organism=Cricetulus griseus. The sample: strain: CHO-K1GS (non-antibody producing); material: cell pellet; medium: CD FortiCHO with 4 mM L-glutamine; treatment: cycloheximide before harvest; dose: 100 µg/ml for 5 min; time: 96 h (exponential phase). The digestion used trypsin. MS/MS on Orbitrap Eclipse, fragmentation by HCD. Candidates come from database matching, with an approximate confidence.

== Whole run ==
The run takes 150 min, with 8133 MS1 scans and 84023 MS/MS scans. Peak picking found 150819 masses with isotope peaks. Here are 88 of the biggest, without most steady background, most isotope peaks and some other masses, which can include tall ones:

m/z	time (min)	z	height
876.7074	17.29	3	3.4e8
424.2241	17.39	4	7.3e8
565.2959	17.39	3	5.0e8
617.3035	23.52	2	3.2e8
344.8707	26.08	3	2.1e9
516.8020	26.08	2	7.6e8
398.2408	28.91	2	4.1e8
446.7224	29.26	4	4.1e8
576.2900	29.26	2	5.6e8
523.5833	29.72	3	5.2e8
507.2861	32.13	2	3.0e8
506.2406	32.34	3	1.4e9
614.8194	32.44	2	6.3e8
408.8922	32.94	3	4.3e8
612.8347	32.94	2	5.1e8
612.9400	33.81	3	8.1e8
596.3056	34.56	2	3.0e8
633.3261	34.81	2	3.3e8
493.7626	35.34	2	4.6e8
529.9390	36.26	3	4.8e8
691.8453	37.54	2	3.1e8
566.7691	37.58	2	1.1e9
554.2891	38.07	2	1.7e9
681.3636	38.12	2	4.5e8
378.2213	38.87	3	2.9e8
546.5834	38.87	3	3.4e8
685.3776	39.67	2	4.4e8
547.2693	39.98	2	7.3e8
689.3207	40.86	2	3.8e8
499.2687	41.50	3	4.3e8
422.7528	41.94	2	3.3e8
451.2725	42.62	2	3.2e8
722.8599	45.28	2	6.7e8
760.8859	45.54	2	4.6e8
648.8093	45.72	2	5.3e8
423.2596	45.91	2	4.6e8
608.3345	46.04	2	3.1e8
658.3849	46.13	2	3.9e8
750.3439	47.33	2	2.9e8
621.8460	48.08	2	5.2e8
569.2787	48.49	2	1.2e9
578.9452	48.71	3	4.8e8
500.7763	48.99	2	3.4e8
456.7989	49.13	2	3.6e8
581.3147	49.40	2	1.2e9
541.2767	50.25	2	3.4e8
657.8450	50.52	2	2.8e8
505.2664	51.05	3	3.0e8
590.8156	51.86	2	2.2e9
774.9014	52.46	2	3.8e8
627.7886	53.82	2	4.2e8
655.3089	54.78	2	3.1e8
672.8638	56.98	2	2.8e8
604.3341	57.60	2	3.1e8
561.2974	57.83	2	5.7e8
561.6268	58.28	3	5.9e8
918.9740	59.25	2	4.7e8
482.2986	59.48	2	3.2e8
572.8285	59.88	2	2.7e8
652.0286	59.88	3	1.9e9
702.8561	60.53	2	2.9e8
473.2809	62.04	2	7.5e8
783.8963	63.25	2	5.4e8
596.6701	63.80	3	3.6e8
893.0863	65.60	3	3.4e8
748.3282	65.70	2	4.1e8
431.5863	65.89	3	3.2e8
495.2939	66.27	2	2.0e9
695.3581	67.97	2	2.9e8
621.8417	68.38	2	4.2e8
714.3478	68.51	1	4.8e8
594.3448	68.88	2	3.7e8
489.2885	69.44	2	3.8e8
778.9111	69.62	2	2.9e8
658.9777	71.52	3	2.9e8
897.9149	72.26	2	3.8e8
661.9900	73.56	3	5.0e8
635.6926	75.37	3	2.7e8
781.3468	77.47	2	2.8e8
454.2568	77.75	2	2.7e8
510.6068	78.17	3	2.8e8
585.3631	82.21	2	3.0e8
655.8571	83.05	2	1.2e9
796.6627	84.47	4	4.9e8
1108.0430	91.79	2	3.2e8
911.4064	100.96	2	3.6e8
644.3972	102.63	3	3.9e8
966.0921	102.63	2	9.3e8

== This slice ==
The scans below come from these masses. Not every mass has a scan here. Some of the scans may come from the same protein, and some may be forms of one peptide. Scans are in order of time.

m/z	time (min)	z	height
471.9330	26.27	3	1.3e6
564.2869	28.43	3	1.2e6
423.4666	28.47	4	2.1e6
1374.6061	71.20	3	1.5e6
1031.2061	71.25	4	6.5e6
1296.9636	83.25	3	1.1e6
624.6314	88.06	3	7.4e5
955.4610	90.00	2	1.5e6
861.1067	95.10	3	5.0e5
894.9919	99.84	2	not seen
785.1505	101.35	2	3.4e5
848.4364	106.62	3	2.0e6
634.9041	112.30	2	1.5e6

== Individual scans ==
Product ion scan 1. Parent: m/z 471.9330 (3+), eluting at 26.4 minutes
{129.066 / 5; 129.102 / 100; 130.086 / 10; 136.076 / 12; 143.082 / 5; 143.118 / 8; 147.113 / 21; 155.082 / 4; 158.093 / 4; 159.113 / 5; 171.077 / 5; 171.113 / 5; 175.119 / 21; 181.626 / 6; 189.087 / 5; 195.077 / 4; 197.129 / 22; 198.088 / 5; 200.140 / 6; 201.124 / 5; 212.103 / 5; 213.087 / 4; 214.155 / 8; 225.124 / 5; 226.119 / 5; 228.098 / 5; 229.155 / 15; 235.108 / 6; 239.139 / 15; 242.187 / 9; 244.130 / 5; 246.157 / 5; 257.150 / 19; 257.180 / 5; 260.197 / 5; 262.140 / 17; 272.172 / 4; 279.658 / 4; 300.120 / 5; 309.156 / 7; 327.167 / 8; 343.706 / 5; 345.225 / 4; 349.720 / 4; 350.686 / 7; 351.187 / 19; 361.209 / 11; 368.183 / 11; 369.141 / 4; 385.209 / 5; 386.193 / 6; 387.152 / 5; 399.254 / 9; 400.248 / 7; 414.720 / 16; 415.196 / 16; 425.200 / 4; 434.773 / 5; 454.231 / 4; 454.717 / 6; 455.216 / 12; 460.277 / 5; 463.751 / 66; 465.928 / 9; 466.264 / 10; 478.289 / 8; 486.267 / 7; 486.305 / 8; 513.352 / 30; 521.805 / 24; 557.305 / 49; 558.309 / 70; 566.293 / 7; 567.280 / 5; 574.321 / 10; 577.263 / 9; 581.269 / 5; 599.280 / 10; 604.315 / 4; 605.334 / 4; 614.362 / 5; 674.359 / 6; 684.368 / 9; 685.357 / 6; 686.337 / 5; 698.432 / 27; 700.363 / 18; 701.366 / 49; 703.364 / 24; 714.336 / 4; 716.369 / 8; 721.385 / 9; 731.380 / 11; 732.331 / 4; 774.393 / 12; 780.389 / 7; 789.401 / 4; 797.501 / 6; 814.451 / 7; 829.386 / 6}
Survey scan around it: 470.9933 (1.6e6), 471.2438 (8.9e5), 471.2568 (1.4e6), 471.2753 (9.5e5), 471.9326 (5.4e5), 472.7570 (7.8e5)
Annotation:
m/z 175.119: y1 +R
m/z 513.352: y4 +PLK
m/z 257.180: y4++
m/z 698.432: y6 +GQ
m/z 349.720: y6++
m/z 797.501: y7 +V
m/z 399.254: y7++
m/z 434.773: y8++ +A
m/z 478.289: y9++ +S
m/z 521.805: y10++ +S
m/z 200.140: y3-NH3++
m/z 599.280: b7-H2O
m/z 158.093: a2
m/z 465.928: p-H2O+++
m/z 466.264: p-H2O+++ isotope
Sequence: QGSVSSAVGQPLKR
Confidence: very high

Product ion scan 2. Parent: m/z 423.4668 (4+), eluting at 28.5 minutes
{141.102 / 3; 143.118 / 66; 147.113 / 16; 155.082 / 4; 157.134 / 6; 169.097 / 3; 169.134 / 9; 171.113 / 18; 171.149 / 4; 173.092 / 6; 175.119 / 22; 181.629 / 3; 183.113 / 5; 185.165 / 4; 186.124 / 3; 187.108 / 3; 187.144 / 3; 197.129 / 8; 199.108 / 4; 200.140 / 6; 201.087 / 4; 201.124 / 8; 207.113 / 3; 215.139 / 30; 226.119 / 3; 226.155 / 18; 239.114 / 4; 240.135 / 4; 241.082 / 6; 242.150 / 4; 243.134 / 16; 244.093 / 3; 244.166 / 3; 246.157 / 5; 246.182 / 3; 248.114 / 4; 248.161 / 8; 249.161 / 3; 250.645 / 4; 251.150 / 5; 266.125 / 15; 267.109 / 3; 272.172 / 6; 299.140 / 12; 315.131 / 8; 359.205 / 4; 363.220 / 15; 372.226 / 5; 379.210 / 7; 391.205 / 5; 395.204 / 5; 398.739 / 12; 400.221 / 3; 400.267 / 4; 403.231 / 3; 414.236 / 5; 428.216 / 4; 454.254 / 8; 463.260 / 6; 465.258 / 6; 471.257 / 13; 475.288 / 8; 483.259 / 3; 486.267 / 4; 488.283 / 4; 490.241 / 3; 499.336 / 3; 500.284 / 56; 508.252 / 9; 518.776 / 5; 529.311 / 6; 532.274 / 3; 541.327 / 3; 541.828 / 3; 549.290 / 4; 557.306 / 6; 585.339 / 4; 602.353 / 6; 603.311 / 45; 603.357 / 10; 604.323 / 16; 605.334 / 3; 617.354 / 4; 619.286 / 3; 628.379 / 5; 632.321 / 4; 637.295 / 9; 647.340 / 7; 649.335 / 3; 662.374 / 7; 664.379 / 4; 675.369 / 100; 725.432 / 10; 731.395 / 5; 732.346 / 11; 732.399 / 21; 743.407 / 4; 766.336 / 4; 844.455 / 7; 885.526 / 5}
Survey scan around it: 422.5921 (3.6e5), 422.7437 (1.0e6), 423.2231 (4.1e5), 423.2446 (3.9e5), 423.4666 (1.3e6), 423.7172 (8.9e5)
Annotation:
m/z 175.119: y1 +R
m/z 403.231: y3 +LD
m/z 500.284: y4 +P
m/z 250.645: y4++
m/z 628.379: y5 +K
m/z 725.432: y6 +P
m/z 363.220: y6++
m/z 398.739: y7++ +A
m/z 463.260: y8++ +E
m/z 395.204: y10+++ +EE
m/z 266.125: b3 +GAH
m/z 379.210: b4 +L
m/z 508.252: b5 +E
m/z 637.295: b6 +E
m/z 766.336: b7 +E
m/z 483.259: y4-NH3
m/z 454.254: y8-H2O++
m/z 518.776: y9-H2O++
m/z 248.114: b3-H2O
m/z 490.241: b5-H2O
m/z 619.286: b6-H2O
Sequence: GAHLEEEEAPKPLDR
Confidence: very high

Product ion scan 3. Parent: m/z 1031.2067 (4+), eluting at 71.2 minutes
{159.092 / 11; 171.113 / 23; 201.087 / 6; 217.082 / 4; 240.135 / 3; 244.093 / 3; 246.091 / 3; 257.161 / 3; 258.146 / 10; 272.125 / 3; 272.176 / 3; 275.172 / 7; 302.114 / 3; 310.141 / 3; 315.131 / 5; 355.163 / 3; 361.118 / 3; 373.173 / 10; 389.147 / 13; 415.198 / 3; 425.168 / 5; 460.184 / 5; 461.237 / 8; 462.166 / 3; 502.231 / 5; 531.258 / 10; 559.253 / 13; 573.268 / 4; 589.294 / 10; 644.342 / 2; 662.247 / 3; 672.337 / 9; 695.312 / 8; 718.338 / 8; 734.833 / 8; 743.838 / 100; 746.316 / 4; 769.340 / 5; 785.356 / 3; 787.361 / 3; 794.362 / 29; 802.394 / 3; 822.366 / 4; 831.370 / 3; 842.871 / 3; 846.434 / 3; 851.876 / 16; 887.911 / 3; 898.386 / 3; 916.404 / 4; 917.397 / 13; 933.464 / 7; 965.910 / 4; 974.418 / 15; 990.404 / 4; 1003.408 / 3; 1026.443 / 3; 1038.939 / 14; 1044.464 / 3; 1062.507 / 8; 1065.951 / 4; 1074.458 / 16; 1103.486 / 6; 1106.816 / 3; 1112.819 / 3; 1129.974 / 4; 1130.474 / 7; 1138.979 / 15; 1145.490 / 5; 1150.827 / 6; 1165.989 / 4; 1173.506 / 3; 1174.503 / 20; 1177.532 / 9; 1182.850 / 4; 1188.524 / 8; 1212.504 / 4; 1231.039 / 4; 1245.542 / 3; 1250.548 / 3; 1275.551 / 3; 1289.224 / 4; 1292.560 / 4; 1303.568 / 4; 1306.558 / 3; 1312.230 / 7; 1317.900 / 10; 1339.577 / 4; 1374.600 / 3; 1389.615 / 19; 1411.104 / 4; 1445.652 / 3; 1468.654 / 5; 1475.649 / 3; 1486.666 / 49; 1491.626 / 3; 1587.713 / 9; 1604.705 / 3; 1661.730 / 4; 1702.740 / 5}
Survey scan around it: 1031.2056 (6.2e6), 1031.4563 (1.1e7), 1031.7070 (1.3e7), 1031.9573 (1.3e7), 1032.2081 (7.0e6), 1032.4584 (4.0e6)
Annotation:
m/z 275.172: y2 +QK
m/z 461.237: y4 +GE
m/z 589.294: y6 +GA
m/z 718.338: y7 +E
m/z 846.434: y8 +K
m/z 933.464: y9 +S
m/z 1062.507: y10 +E
m/z 1177.532: y11 +D
m/z 1292.560: y12 +D
m/z 1389.615: y13 +P
m/z 695.312: y13++
m/z 1486.666: y14 +P
m/z 743.838: y14++
m/z 1587.713: y15 +T
m/z 794.362: y15++
m/z 1702.740: y16 +D
m/z 851.876: y16++
m/z 917.397: y17++ +M
m/z 974.418: y18++ +N
m/z 1038.939: y19++ +E
m/z 1074.458: y20++ +A
m/z 1138.979: y21++ +E
m/z 1174.503: y22++ +A
m/z 1231.039: y23++ +L
m/z 1411.104: y27++
m/z 1150.827: y32+++
m/z 1188.524: y33+++ +I
m/z 1250.548: y34+++ +W
m/z 1317.900: y36+++ +SD
m/z 171.113: b2 +AV
m/z 258.146: b3 +S
m/z 373.173: b4 +D
m/z 559.253: b5 +W
m/z 672.337: b6 +I
m/z 787.361: b7 +D
m/z 916.404: b8 +E
m/z 1044.464: b9 +Q
m/z 1173.506: b10 +E
m/z 1445.652: b13 +KGS
m/z 1661.730: b15 +SE
m/z 831.370: b15++
m/z 887.911: b16++ +L
m/z 257.161: y2-H2O
m/z 1468.654: y14-H2O
m/z 734.833: y14-H2O++
m/z 785.356: y15-H2O++
m/z 842.871: y16-H2O++
m/z 965.910: y18-NH3++
m/z 1065.951: y20-NH3++
m/z 1129.974: y21-H2O++
m/z 1130.474: y21-NH3++
m/z 1165.989: y22-NH3++
m/z 240.135: b3-H2O
m/z 355.163: b4-H2O
m/z 822.366: b15-H2O++
m/z 531.258: a5
m/z 644.342: a6
m/z 1374.600: p+++
m/z 201.087: int(AE)
m/z 217.082: int(SE)
m/z 244.093: int(EN)
m/z 246.091: int(NM)
m/z 272.125: int(AEA)
m/z 302.114: int(DW)
m/z 310.141: int(PPD)
m/z 315.131: int(AEN)
m/z 361.118: int(NMD)
m/z 389.147: int(SDW)
m/z 415.198: int(DWI)
m/z 425.168: int(PPDD)
m/z 462.166: int(NMDT)
m/z 502.231: int(SDWI)
m/z 159.092: imm W
Sequence: AVSDWIDEQEKGSSELAEAENMDTPPDDESKEGAGEQK
Confidence: very high

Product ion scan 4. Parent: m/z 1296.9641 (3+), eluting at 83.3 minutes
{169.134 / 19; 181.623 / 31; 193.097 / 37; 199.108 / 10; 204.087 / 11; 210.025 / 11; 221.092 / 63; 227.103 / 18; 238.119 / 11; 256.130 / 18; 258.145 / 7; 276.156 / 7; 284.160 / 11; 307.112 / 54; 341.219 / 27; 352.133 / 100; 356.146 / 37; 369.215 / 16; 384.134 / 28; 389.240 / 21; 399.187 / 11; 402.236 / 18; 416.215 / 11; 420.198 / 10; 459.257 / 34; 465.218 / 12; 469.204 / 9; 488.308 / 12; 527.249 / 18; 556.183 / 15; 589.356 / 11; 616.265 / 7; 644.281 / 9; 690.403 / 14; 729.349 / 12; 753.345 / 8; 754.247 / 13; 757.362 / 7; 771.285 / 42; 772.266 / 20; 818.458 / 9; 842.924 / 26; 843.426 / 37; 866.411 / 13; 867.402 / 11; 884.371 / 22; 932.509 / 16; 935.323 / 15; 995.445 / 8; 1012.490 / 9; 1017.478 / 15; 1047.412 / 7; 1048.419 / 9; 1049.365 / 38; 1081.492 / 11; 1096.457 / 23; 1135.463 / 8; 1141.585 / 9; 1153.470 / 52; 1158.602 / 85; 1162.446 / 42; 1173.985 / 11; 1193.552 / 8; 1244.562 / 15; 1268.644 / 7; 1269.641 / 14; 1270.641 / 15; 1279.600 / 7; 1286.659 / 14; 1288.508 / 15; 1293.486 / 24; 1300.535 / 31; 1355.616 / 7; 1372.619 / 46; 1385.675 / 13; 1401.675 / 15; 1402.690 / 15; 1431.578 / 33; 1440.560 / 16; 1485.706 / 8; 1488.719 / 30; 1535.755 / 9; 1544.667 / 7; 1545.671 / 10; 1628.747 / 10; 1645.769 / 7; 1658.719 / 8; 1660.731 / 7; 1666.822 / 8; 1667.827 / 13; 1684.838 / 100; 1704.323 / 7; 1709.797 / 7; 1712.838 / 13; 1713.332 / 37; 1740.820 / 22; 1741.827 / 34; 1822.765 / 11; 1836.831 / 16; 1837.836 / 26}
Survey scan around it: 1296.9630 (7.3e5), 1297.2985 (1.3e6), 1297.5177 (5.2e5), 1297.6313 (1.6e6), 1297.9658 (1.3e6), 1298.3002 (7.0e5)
Annotation:
m/z 276.156: y2 +EK
m/z 389.240: y3 +L
m/z 488.308: y4 +V
m/z 589.356: y5 +T
m/z 690.403: y6 +T
m/z 818.458: y7 +Q
m/z 932.509: y8 +N
m/z 1158.602: y10 +PE
m/z 1286.659: y11 +Q
m/z 1401.675: y12 +D
m/z 1488.719: y13 +S
m/z 1684.838: y15 +PV
m/z 842.924: y15++
m/z 1712.838: y30++
m/z 221.092: b2 +GY
m/z 352.133: b3 +M
m/z 465.218: b4 +L
m/z 1193.552: b10
m/z 1836.831: b15
m/z 258.145: y2-H2O
m/z 1141.585: y10-NH3
m/z 1268.644: y11-H2O
m/z 1269.641: y11-NH3
m/z 1666.822: y15-H2O
m/z 1667.827: y15-NH3
m/z 1704.323: y30-NH3++
m/z 1741.827: b31-H2O++
m/z 193.097: a2
m/z 238.119: int(PTG-H2O)
m/z 256.130: int(PTG)
m/z 284.160: int(PVS)
m/z 356.146: int(PEE)
m/z 369.215: int(PTGI)
m/z 399.187: int(PVSD)
m/z 469.204: int(QPEN)
m/z 527.249: int(PVSDQ)
m/z 616.265: int(PEEPY)
m/z 729.349: int(PEEPYI)
m/z 843.426: y15++ isotope
m/z 1270.641: y11-NH3 isotope
m/z 1402.690: y12 isotope
m/z 1713.332: y30++ isotope
m/z 1837.836: b15 isotope
Sequence: GYMLPEEPYIHTNYQPTGIPVSDQPENQTTVLEK
Confidence: very high

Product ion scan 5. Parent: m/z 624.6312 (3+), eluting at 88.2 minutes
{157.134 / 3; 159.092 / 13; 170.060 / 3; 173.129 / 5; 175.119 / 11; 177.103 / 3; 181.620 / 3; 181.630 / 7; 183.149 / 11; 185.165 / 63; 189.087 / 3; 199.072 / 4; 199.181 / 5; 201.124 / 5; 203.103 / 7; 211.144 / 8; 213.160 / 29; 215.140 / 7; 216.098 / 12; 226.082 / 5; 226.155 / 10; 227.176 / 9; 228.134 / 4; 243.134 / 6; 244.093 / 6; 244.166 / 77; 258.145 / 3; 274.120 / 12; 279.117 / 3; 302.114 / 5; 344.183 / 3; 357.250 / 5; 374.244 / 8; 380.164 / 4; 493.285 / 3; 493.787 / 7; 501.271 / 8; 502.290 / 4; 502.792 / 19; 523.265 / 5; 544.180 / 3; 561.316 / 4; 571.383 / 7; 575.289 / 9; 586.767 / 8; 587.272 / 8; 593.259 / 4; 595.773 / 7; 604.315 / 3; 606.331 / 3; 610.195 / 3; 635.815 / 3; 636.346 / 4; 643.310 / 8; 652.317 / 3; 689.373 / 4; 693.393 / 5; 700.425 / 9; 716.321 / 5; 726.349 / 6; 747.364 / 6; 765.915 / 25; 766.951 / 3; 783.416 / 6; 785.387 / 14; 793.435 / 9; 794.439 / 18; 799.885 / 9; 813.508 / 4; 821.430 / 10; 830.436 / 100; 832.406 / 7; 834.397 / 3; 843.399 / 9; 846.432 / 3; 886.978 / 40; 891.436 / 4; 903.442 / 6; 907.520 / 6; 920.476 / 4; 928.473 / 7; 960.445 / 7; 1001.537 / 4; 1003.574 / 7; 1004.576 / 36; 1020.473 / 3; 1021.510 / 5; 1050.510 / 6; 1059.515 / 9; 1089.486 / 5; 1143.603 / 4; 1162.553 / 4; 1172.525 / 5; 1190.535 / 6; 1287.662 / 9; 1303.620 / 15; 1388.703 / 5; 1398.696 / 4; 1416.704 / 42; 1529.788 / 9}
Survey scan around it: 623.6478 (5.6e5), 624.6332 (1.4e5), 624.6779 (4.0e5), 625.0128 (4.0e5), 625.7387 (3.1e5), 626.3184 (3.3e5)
Annotation:
m/z 175.119: y1 +R
m/z 523.265: y4 +YQG
m/z 636.346: y5 +I
m/z 783.416: y6 +F
m/z 920.476: y7 +H
m/z 604.315: y10++ +SVT
m/z 726.349: y12++ +DE
m/z 799.885: y13++ +F
m/z 843.399: y14++ +S
m/z 274.120: b2 +WS
m/z 903.442: y7-NH3
m/z 834.397: y14-H2O++
m/z 159.092: imm W
Sequence: WSFDESVTHFIYQGR
Confidence: high

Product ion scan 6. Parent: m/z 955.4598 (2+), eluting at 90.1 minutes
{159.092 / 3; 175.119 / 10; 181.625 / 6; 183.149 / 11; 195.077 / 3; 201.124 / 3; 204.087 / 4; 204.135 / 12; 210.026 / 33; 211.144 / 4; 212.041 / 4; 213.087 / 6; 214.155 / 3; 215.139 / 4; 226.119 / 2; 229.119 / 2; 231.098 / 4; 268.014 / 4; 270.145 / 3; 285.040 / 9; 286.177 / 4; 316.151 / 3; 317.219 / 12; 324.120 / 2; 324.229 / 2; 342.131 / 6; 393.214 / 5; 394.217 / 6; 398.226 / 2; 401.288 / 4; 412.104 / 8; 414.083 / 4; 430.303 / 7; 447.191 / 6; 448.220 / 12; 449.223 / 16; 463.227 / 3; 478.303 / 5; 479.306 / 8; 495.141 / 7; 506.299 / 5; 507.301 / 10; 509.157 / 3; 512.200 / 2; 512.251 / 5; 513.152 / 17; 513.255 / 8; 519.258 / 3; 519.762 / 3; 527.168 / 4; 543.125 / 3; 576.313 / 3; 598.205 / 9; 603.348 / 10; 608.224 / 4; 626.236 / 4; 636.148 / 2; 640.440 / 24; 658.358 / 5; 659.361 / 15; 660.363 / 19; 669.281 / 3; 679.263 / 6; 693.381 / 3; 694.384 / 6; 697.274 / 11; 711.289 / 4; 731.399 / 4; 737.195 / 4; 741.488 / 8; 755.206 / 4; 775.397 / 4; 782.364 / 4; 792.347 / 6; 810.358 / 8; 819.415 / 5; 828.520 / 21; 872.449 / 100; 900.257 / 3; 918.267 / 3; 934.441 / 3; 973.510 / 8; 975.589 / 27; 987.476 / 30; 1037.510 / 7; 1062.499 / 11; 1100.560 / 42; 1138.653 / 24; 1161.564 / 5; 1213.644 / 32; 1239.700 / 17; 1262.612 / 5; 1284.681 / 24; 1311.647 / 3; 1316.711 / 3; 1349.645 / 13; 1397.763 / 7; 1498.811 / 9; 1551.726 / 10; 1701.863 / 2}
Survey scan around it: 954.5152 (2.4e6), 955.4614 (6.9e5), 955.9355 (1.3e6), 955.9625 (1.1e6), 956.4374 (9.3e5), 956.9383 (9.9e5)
Annotation:
m/z 175.119: y1 +R
m/z 463.227: y4 +SNS
m/z 576.313: y5 +L
m/z 819.415: y7 +GW
m/z 934.441: y8 +D
m/z 1062.499: y9 +Q
m/z 1161.564: y10 +V
m/z 1262.612: y11 +T
m/z 1349.645: y12 +S
m/z 447.191: b4
m/z 159.092: imm W
Sequence: MSLDISTVQDGWLSNSR as its M+1 isotope
Confidence: high

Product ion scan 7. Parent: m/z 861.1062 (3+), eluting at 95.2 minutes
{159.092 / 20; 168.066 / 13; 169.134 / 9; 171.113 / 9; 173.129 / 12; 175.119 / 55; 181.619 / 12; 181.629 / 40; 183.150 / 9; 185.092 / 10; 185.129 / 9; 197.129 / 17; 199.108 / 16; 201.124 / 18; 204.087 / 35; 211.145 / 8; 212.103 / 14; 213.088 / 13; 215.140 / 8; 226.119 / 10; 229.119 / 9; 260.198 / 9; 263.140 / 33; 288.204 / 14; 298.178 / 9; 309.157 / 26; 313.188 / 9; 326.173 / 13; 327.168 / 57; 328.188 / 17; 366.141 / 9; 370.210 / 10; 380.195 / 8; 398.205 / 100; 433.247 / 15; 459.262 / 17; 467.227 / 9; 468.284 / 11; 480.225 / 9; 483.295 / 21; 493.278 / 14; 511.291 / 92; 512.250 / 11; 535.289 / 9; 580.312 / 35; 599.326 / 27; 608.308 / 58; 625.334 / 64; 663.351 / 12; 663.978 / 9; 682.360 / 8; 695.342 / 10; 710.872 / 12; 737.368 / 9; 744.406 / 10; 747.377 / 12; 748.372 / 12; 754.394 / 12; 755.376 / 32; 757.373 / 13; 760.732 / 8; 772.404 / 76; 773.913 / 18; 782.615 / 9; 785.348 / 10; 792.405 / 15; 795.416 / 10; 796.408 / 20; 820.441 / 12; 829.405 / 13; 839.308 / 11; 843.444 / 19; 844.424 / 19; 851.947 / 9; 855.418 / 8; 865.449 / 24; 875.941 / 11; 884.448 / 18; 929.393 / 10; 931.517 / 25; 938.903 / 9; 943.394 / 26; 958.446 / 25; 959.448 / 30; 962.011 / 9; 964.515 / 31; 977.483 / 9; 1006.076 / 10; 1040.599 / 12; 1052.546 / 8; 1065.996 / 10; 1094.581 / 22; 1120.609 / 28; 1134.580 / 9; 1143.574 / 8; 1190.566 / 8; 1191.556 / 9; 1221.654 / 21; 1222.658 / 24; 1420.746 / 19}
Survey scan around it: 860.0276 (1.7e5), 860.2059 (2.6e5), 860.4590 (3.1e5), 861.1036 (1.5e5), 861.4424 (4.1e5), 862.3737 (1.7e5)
Annotation:
m/z 260.198: y2 +IK
m/z 931.517: y8
m/z 1094.581: y9 +Y
m/z 1420.746: y12 +PTQ
m/z 710.872: y12++
m/z 792.405: y13++ +Y
m/z 884.448: y15++ +PS
m/z 977.483: y16++ +W
m/z 185.129: b2 +LA
m/z 875.941: y15-NH3++
m/z 795.416: b7-H2O
m/z 796.408: b7-NH3
m/z 159.092: imm W
Sequence: LASNLQWPSYPTQYSELQVDIK as its M+1 isotope
Confidence: moderate

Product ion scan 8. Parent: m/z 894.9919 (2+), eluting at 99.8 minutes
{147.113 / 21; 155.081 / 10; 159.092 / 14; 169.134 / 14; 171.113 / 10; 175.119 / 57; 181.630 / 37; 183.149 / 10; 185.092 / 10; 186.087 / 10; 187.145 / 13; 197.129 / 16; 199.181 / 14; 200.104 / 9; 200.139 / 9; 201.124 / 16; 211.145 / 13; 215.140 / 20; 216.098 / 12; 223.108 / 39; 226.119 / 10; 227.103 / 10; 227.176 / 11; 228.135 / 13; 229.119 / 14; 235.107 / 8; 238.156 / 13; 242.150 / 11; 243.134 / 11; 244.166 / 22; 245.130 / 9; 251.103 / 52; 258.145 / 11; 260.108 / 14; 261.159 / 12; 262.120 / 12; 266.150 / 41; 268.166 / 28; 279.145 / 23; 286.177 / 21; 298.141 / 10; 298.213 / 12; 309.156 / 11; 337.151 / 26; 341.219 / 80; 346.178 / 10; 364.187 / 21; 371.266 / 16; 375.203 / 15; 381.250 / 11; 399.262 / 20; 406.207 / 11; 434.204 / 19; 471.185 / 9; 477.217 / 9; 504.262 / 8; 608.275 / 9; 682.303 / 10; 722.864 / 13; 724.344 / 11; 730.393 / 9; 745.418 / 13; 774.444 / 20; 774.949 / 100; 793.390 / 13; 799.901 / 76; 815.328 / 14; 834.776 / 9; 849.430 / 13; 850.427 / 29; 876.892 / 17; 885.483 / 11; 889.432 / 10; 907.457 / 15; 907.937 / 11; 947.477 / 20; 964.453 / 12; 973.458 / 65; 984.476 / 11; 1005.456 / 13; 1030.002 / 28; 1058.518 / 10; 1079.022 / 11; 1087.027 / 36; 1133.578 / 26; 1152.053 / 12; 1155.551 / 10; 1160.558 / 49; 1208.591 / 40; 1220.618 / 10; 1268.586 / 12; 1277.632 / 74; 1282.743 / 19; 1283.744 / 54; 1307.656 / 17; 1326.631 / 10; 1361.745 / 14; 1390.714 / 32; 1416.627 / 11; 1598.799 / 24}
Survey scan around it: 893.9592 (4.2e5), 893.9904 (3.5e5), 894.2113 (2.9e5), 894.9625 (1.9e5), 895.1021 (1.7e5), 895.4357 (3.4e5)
Annotation:
m/z 147.113: y1 +K
m/z 849.430: y7
m/z 1133.578: y10 +GLN
m/z 1220.618: y11 +S
m/z 1277.632: y12 +G
m/z 1390.714: y13 +L
m/z 215.140: b2 +LT
m/z 286.177: b3 +A
m/z 399.262: b4 +L
m/z 197.129: b2-H2O
m/z 268.166: b3-H2O
m/z 381.250: b4-H2O
m/z 187.145: a2
m/z 371.266: a4
m/z 159.092: imm W
Sequence: LTALLGSGLNC[Carbamidomethyl]LGSWVK
Confidence: very high

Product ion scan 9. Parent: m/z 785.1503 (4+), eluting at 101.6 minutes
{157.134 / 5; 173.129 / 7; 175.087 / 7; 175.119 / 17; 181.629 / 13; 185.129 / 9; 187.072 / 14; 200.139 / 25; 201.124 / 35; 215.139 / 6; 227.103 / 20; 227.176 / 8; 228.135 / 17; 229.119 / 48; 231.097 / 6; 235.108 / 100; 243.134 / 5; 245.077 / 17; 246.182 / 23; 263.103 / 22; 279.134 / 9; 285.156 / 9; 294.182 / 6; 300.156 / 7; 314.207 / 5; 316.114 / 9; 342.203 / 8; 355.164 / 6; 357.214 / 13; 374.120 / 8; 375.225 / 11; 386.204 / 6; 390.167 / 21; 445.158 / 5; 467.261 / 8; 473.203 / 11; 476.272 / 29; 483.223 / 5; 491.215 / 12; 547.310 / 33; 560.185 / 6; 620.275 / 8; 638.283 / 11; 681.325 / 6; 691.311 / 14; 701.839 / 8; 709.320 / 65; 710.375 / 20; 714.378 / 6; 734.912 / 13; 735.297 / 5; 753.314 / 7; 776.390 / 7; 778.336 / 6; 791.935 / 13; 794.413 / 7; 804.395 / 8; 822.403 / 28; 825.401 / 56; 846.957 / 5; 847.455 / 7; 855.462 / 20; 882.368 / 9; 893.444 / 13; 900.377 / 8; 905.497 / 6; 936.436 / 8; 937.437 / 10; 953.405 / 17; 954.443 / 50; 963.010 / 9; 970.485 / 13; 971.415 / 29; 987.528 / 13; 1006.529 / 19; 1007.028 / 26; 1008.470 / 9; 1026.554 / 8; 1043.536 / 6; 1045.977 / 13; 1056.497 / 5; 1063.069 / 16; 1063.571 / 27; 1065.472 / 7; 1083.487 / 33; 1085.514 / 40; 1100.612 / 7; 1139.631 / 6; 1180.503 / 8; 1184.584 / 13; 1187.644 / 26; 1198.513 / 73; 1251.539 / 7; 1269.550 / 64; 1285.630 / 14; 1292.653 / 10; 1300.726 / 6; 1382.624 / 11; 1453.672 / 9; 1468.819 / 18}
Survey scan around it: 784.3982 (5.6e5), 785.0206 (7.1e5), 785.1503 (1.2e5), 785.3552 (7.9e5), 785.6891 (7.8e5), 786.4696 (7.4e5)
Annotation: -
Sequence: no reliable match
A peptide near this m/z would explain some peaks: DFPEYTFAIADEEDYATEVK, charge 3, m/z 785.02; its peaks: y2 246.182, b2 263.103, y3 375.225, y4 476.272, y5 547.310, y6 710.375, b6 753.314, y7 825.401, b7 900.377, y8 954.443, b8 971.415, y9 1083.487, y10 1198.513, y11 1269.550, y12 1382.624, y13 1453.672

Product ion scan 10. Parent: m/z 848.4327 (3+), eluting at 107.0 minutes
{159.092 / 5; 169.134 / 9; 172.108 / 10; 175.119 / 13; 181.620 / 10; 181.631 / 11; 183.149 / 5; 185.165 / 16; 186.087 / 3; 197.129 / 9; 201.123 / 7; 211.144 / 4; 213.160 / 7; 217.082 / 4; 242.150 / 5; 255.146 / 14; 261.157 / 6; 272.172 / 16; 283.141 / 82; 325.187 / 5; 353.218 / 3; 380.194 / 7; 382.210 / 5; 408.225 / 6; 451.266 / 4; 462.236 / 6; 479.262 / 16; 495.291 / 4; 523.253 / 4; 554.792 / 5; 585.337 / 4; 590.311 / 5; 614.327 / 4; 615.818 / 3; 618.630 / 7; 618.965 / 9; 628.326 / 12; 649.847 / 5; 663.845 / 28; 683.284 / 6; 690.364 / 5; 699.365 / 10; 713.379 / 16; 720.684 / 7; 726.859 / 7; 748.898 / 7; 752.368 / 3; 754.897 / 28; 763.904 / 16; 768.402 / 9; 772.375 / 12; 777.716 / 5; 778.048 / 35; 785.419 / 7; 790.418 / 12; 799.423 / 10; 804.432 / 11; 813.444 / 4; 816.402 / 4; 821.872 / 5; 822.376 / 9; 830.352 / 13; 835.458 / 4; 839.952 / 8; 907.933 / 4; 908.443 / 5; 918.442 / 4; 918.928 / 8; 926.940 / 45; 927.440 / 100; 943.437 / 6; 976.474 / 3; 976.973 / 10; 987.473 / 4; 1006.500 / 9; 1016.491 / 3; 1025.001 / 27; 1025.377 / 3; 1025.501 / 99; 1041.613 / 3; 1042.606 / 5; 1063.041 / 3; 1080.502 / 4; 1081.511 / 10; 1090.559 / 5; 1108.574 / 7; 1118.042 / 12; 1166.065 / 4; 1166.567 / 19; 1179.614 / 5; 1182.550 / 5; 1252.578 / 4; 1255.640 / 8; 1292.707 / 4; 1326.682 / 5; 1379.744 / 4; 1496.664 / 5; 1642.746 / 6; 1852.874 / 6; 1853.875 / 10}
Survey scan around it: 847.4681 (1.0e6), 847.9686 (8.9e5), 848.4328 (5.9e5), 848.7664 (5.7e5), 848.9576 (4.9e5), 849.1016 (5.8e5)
Annotation:
m/z 261.157: y2 +NK
m/z 408.225: y3 +F
m/z 523.253: y4 +D
m/z 683.284: y5 +C[Carbamidomethyl]
m/z 830.352: y6 +F
m/z 943.437: y7 +L
m/z 1080.502: y8 +H
m/z 1252.578: y10 +AT
m/z 1642.746: y13 +FNE
m/z 821.872: y13++
m/z 1852.874: y15 +PL
m/z 926.940: y15++
m/z 976.474: y16++ +V
m/z 1025.001: y17++ +P
m/z 1166.065: y20++ +PGQ
m/z 777.716: y20+++
m/z 213.160: b2 +VL
m/z 495.291: b5 +PGQ
m/z 1016.491: y17-NH3++
m/z 185.165: a2
m/z 822.376: y13++ isotope
m/z 927.440: y15++ isotope
m/z 1853.875: y15 isotope
Sequence: VLPGQPVPLFNEATHLFC[Carbamidomethyl]DFNK
Confidence: very high

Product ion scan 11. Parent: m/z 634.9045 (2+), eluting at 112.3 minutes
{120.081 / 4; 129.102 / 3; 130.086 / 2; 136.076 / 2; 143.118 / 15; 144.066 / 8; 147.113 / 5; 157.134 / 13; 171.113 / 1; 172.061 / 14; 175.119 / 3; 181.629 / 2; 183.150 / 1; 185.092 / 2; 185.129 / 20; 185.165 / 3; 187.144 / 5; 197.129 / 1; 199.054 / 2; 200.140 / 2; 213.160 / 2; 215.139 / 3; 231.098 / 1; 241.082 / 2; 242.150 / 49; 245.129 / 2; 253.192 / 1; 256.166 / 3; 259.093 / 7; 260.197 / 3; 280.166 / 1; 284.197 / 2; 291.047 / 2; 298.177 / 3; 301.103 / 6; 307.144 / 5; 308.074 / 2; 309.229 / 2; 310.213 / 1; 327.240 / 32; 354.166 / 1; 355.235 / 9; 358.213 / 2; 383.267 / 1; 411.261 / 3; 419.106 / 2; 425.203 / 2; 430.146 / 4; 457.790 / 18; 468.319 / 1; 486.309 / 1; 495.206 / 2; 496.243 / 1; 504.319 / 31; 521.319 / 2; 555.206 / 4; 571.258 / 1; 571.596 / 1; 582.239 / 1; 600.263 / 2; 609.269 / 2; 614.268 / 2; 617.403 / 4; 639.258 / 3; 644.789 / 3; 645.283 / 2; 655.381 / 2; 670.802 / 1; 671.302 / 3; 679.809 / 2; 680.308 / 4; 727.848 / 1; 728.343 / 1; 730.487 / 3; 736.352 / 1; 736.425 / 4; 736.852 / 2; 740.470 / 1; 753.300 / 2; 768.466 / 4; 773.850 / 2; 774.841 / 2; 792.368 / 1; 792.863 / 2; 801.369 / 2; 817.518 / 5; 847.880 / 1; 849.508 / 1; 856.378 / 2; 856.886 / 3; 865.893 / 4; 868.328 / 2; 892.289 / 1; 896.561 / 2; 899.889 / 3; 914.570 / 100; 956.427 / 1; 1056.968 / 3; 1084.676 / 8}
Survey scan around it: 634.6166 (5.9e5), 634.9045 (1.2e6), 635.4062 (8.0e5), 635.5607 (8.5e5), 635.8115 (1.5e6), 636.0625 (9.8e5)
Annotation: -
Sequence: no confident match

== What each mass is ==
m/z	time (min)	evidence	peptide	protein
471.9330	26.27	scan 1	QGSVSSAVGQPLKR	DNA topoisomerase 2-binding protein 1 (A0A061I3Z5)
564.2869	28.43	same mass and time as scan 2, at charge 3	GAHLEEEEAPKPLDR	DNA topoisomerase 2-binding protein 1 (A0A061I3Z5)
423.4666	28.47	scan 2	GAHLEEEEAPKPLDR	DNA topoisomerase 2-binding protein 1 (A0A061I3Z5)
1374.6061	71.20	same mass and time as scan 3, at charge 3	AVSDWIDEQEKGSSELAEAENMDTPPDDESKEGAGEQK	Ilf3
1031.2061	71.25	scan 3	AVSDWIDEQEKGSSELAEAENMDTPPDDESKEGAGEQK	Ilf3
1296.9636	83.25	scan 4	GYMLPEEPYIHTNYQPTGIPVSDQPENQTTVLEK	DNA topoisomerase 2-binding protein 1 (A0A061I3Z5)
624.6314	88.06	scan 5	WSFDESVTHFIYQGR	DNA topoisomerase 2-binding protein 1 (A0A061I3Z5)
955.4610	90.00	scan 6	MSLDISTVQDGWLSNSR as its M+1 isotope	DNA topoisomerase 2-binding protein 1 (A0A061I3Z5)
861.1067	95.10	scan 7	LASNLQWPSYPTQYSELQVDIK as its M+1 isotope (uncertain)	DNA topoisomerase 2-binding protein 1 (A0A061I3Z5), if the peptide is right
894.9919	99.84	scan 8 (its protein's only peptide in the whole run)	LTALLGSGLNC[Carbamidomethyl]LGSWVK	Flvcr1 (rests on one peptide)
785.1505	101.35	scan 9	unknown	-
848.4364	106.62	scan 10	VLPGQPVPLFNEATHLFC[Carbamidomethyl]DFNK	DNA topoisomerase 2-binding protein 1 (A0A061I3Z5)
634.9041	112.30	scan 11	unknown	-

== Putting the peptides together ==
- Scans 1, 2, 4, 5, 6 and 10: 6 peptides of DNA topoisomerase 2-binding protein 1 (H671_4g13416, A0A061I3Z5). These scans cover residues 505-538, 876-889, 967-981, 1010-1024, 1071-1087 and 1490-1511 of its 1587 residues. Scan 7 may belong here too.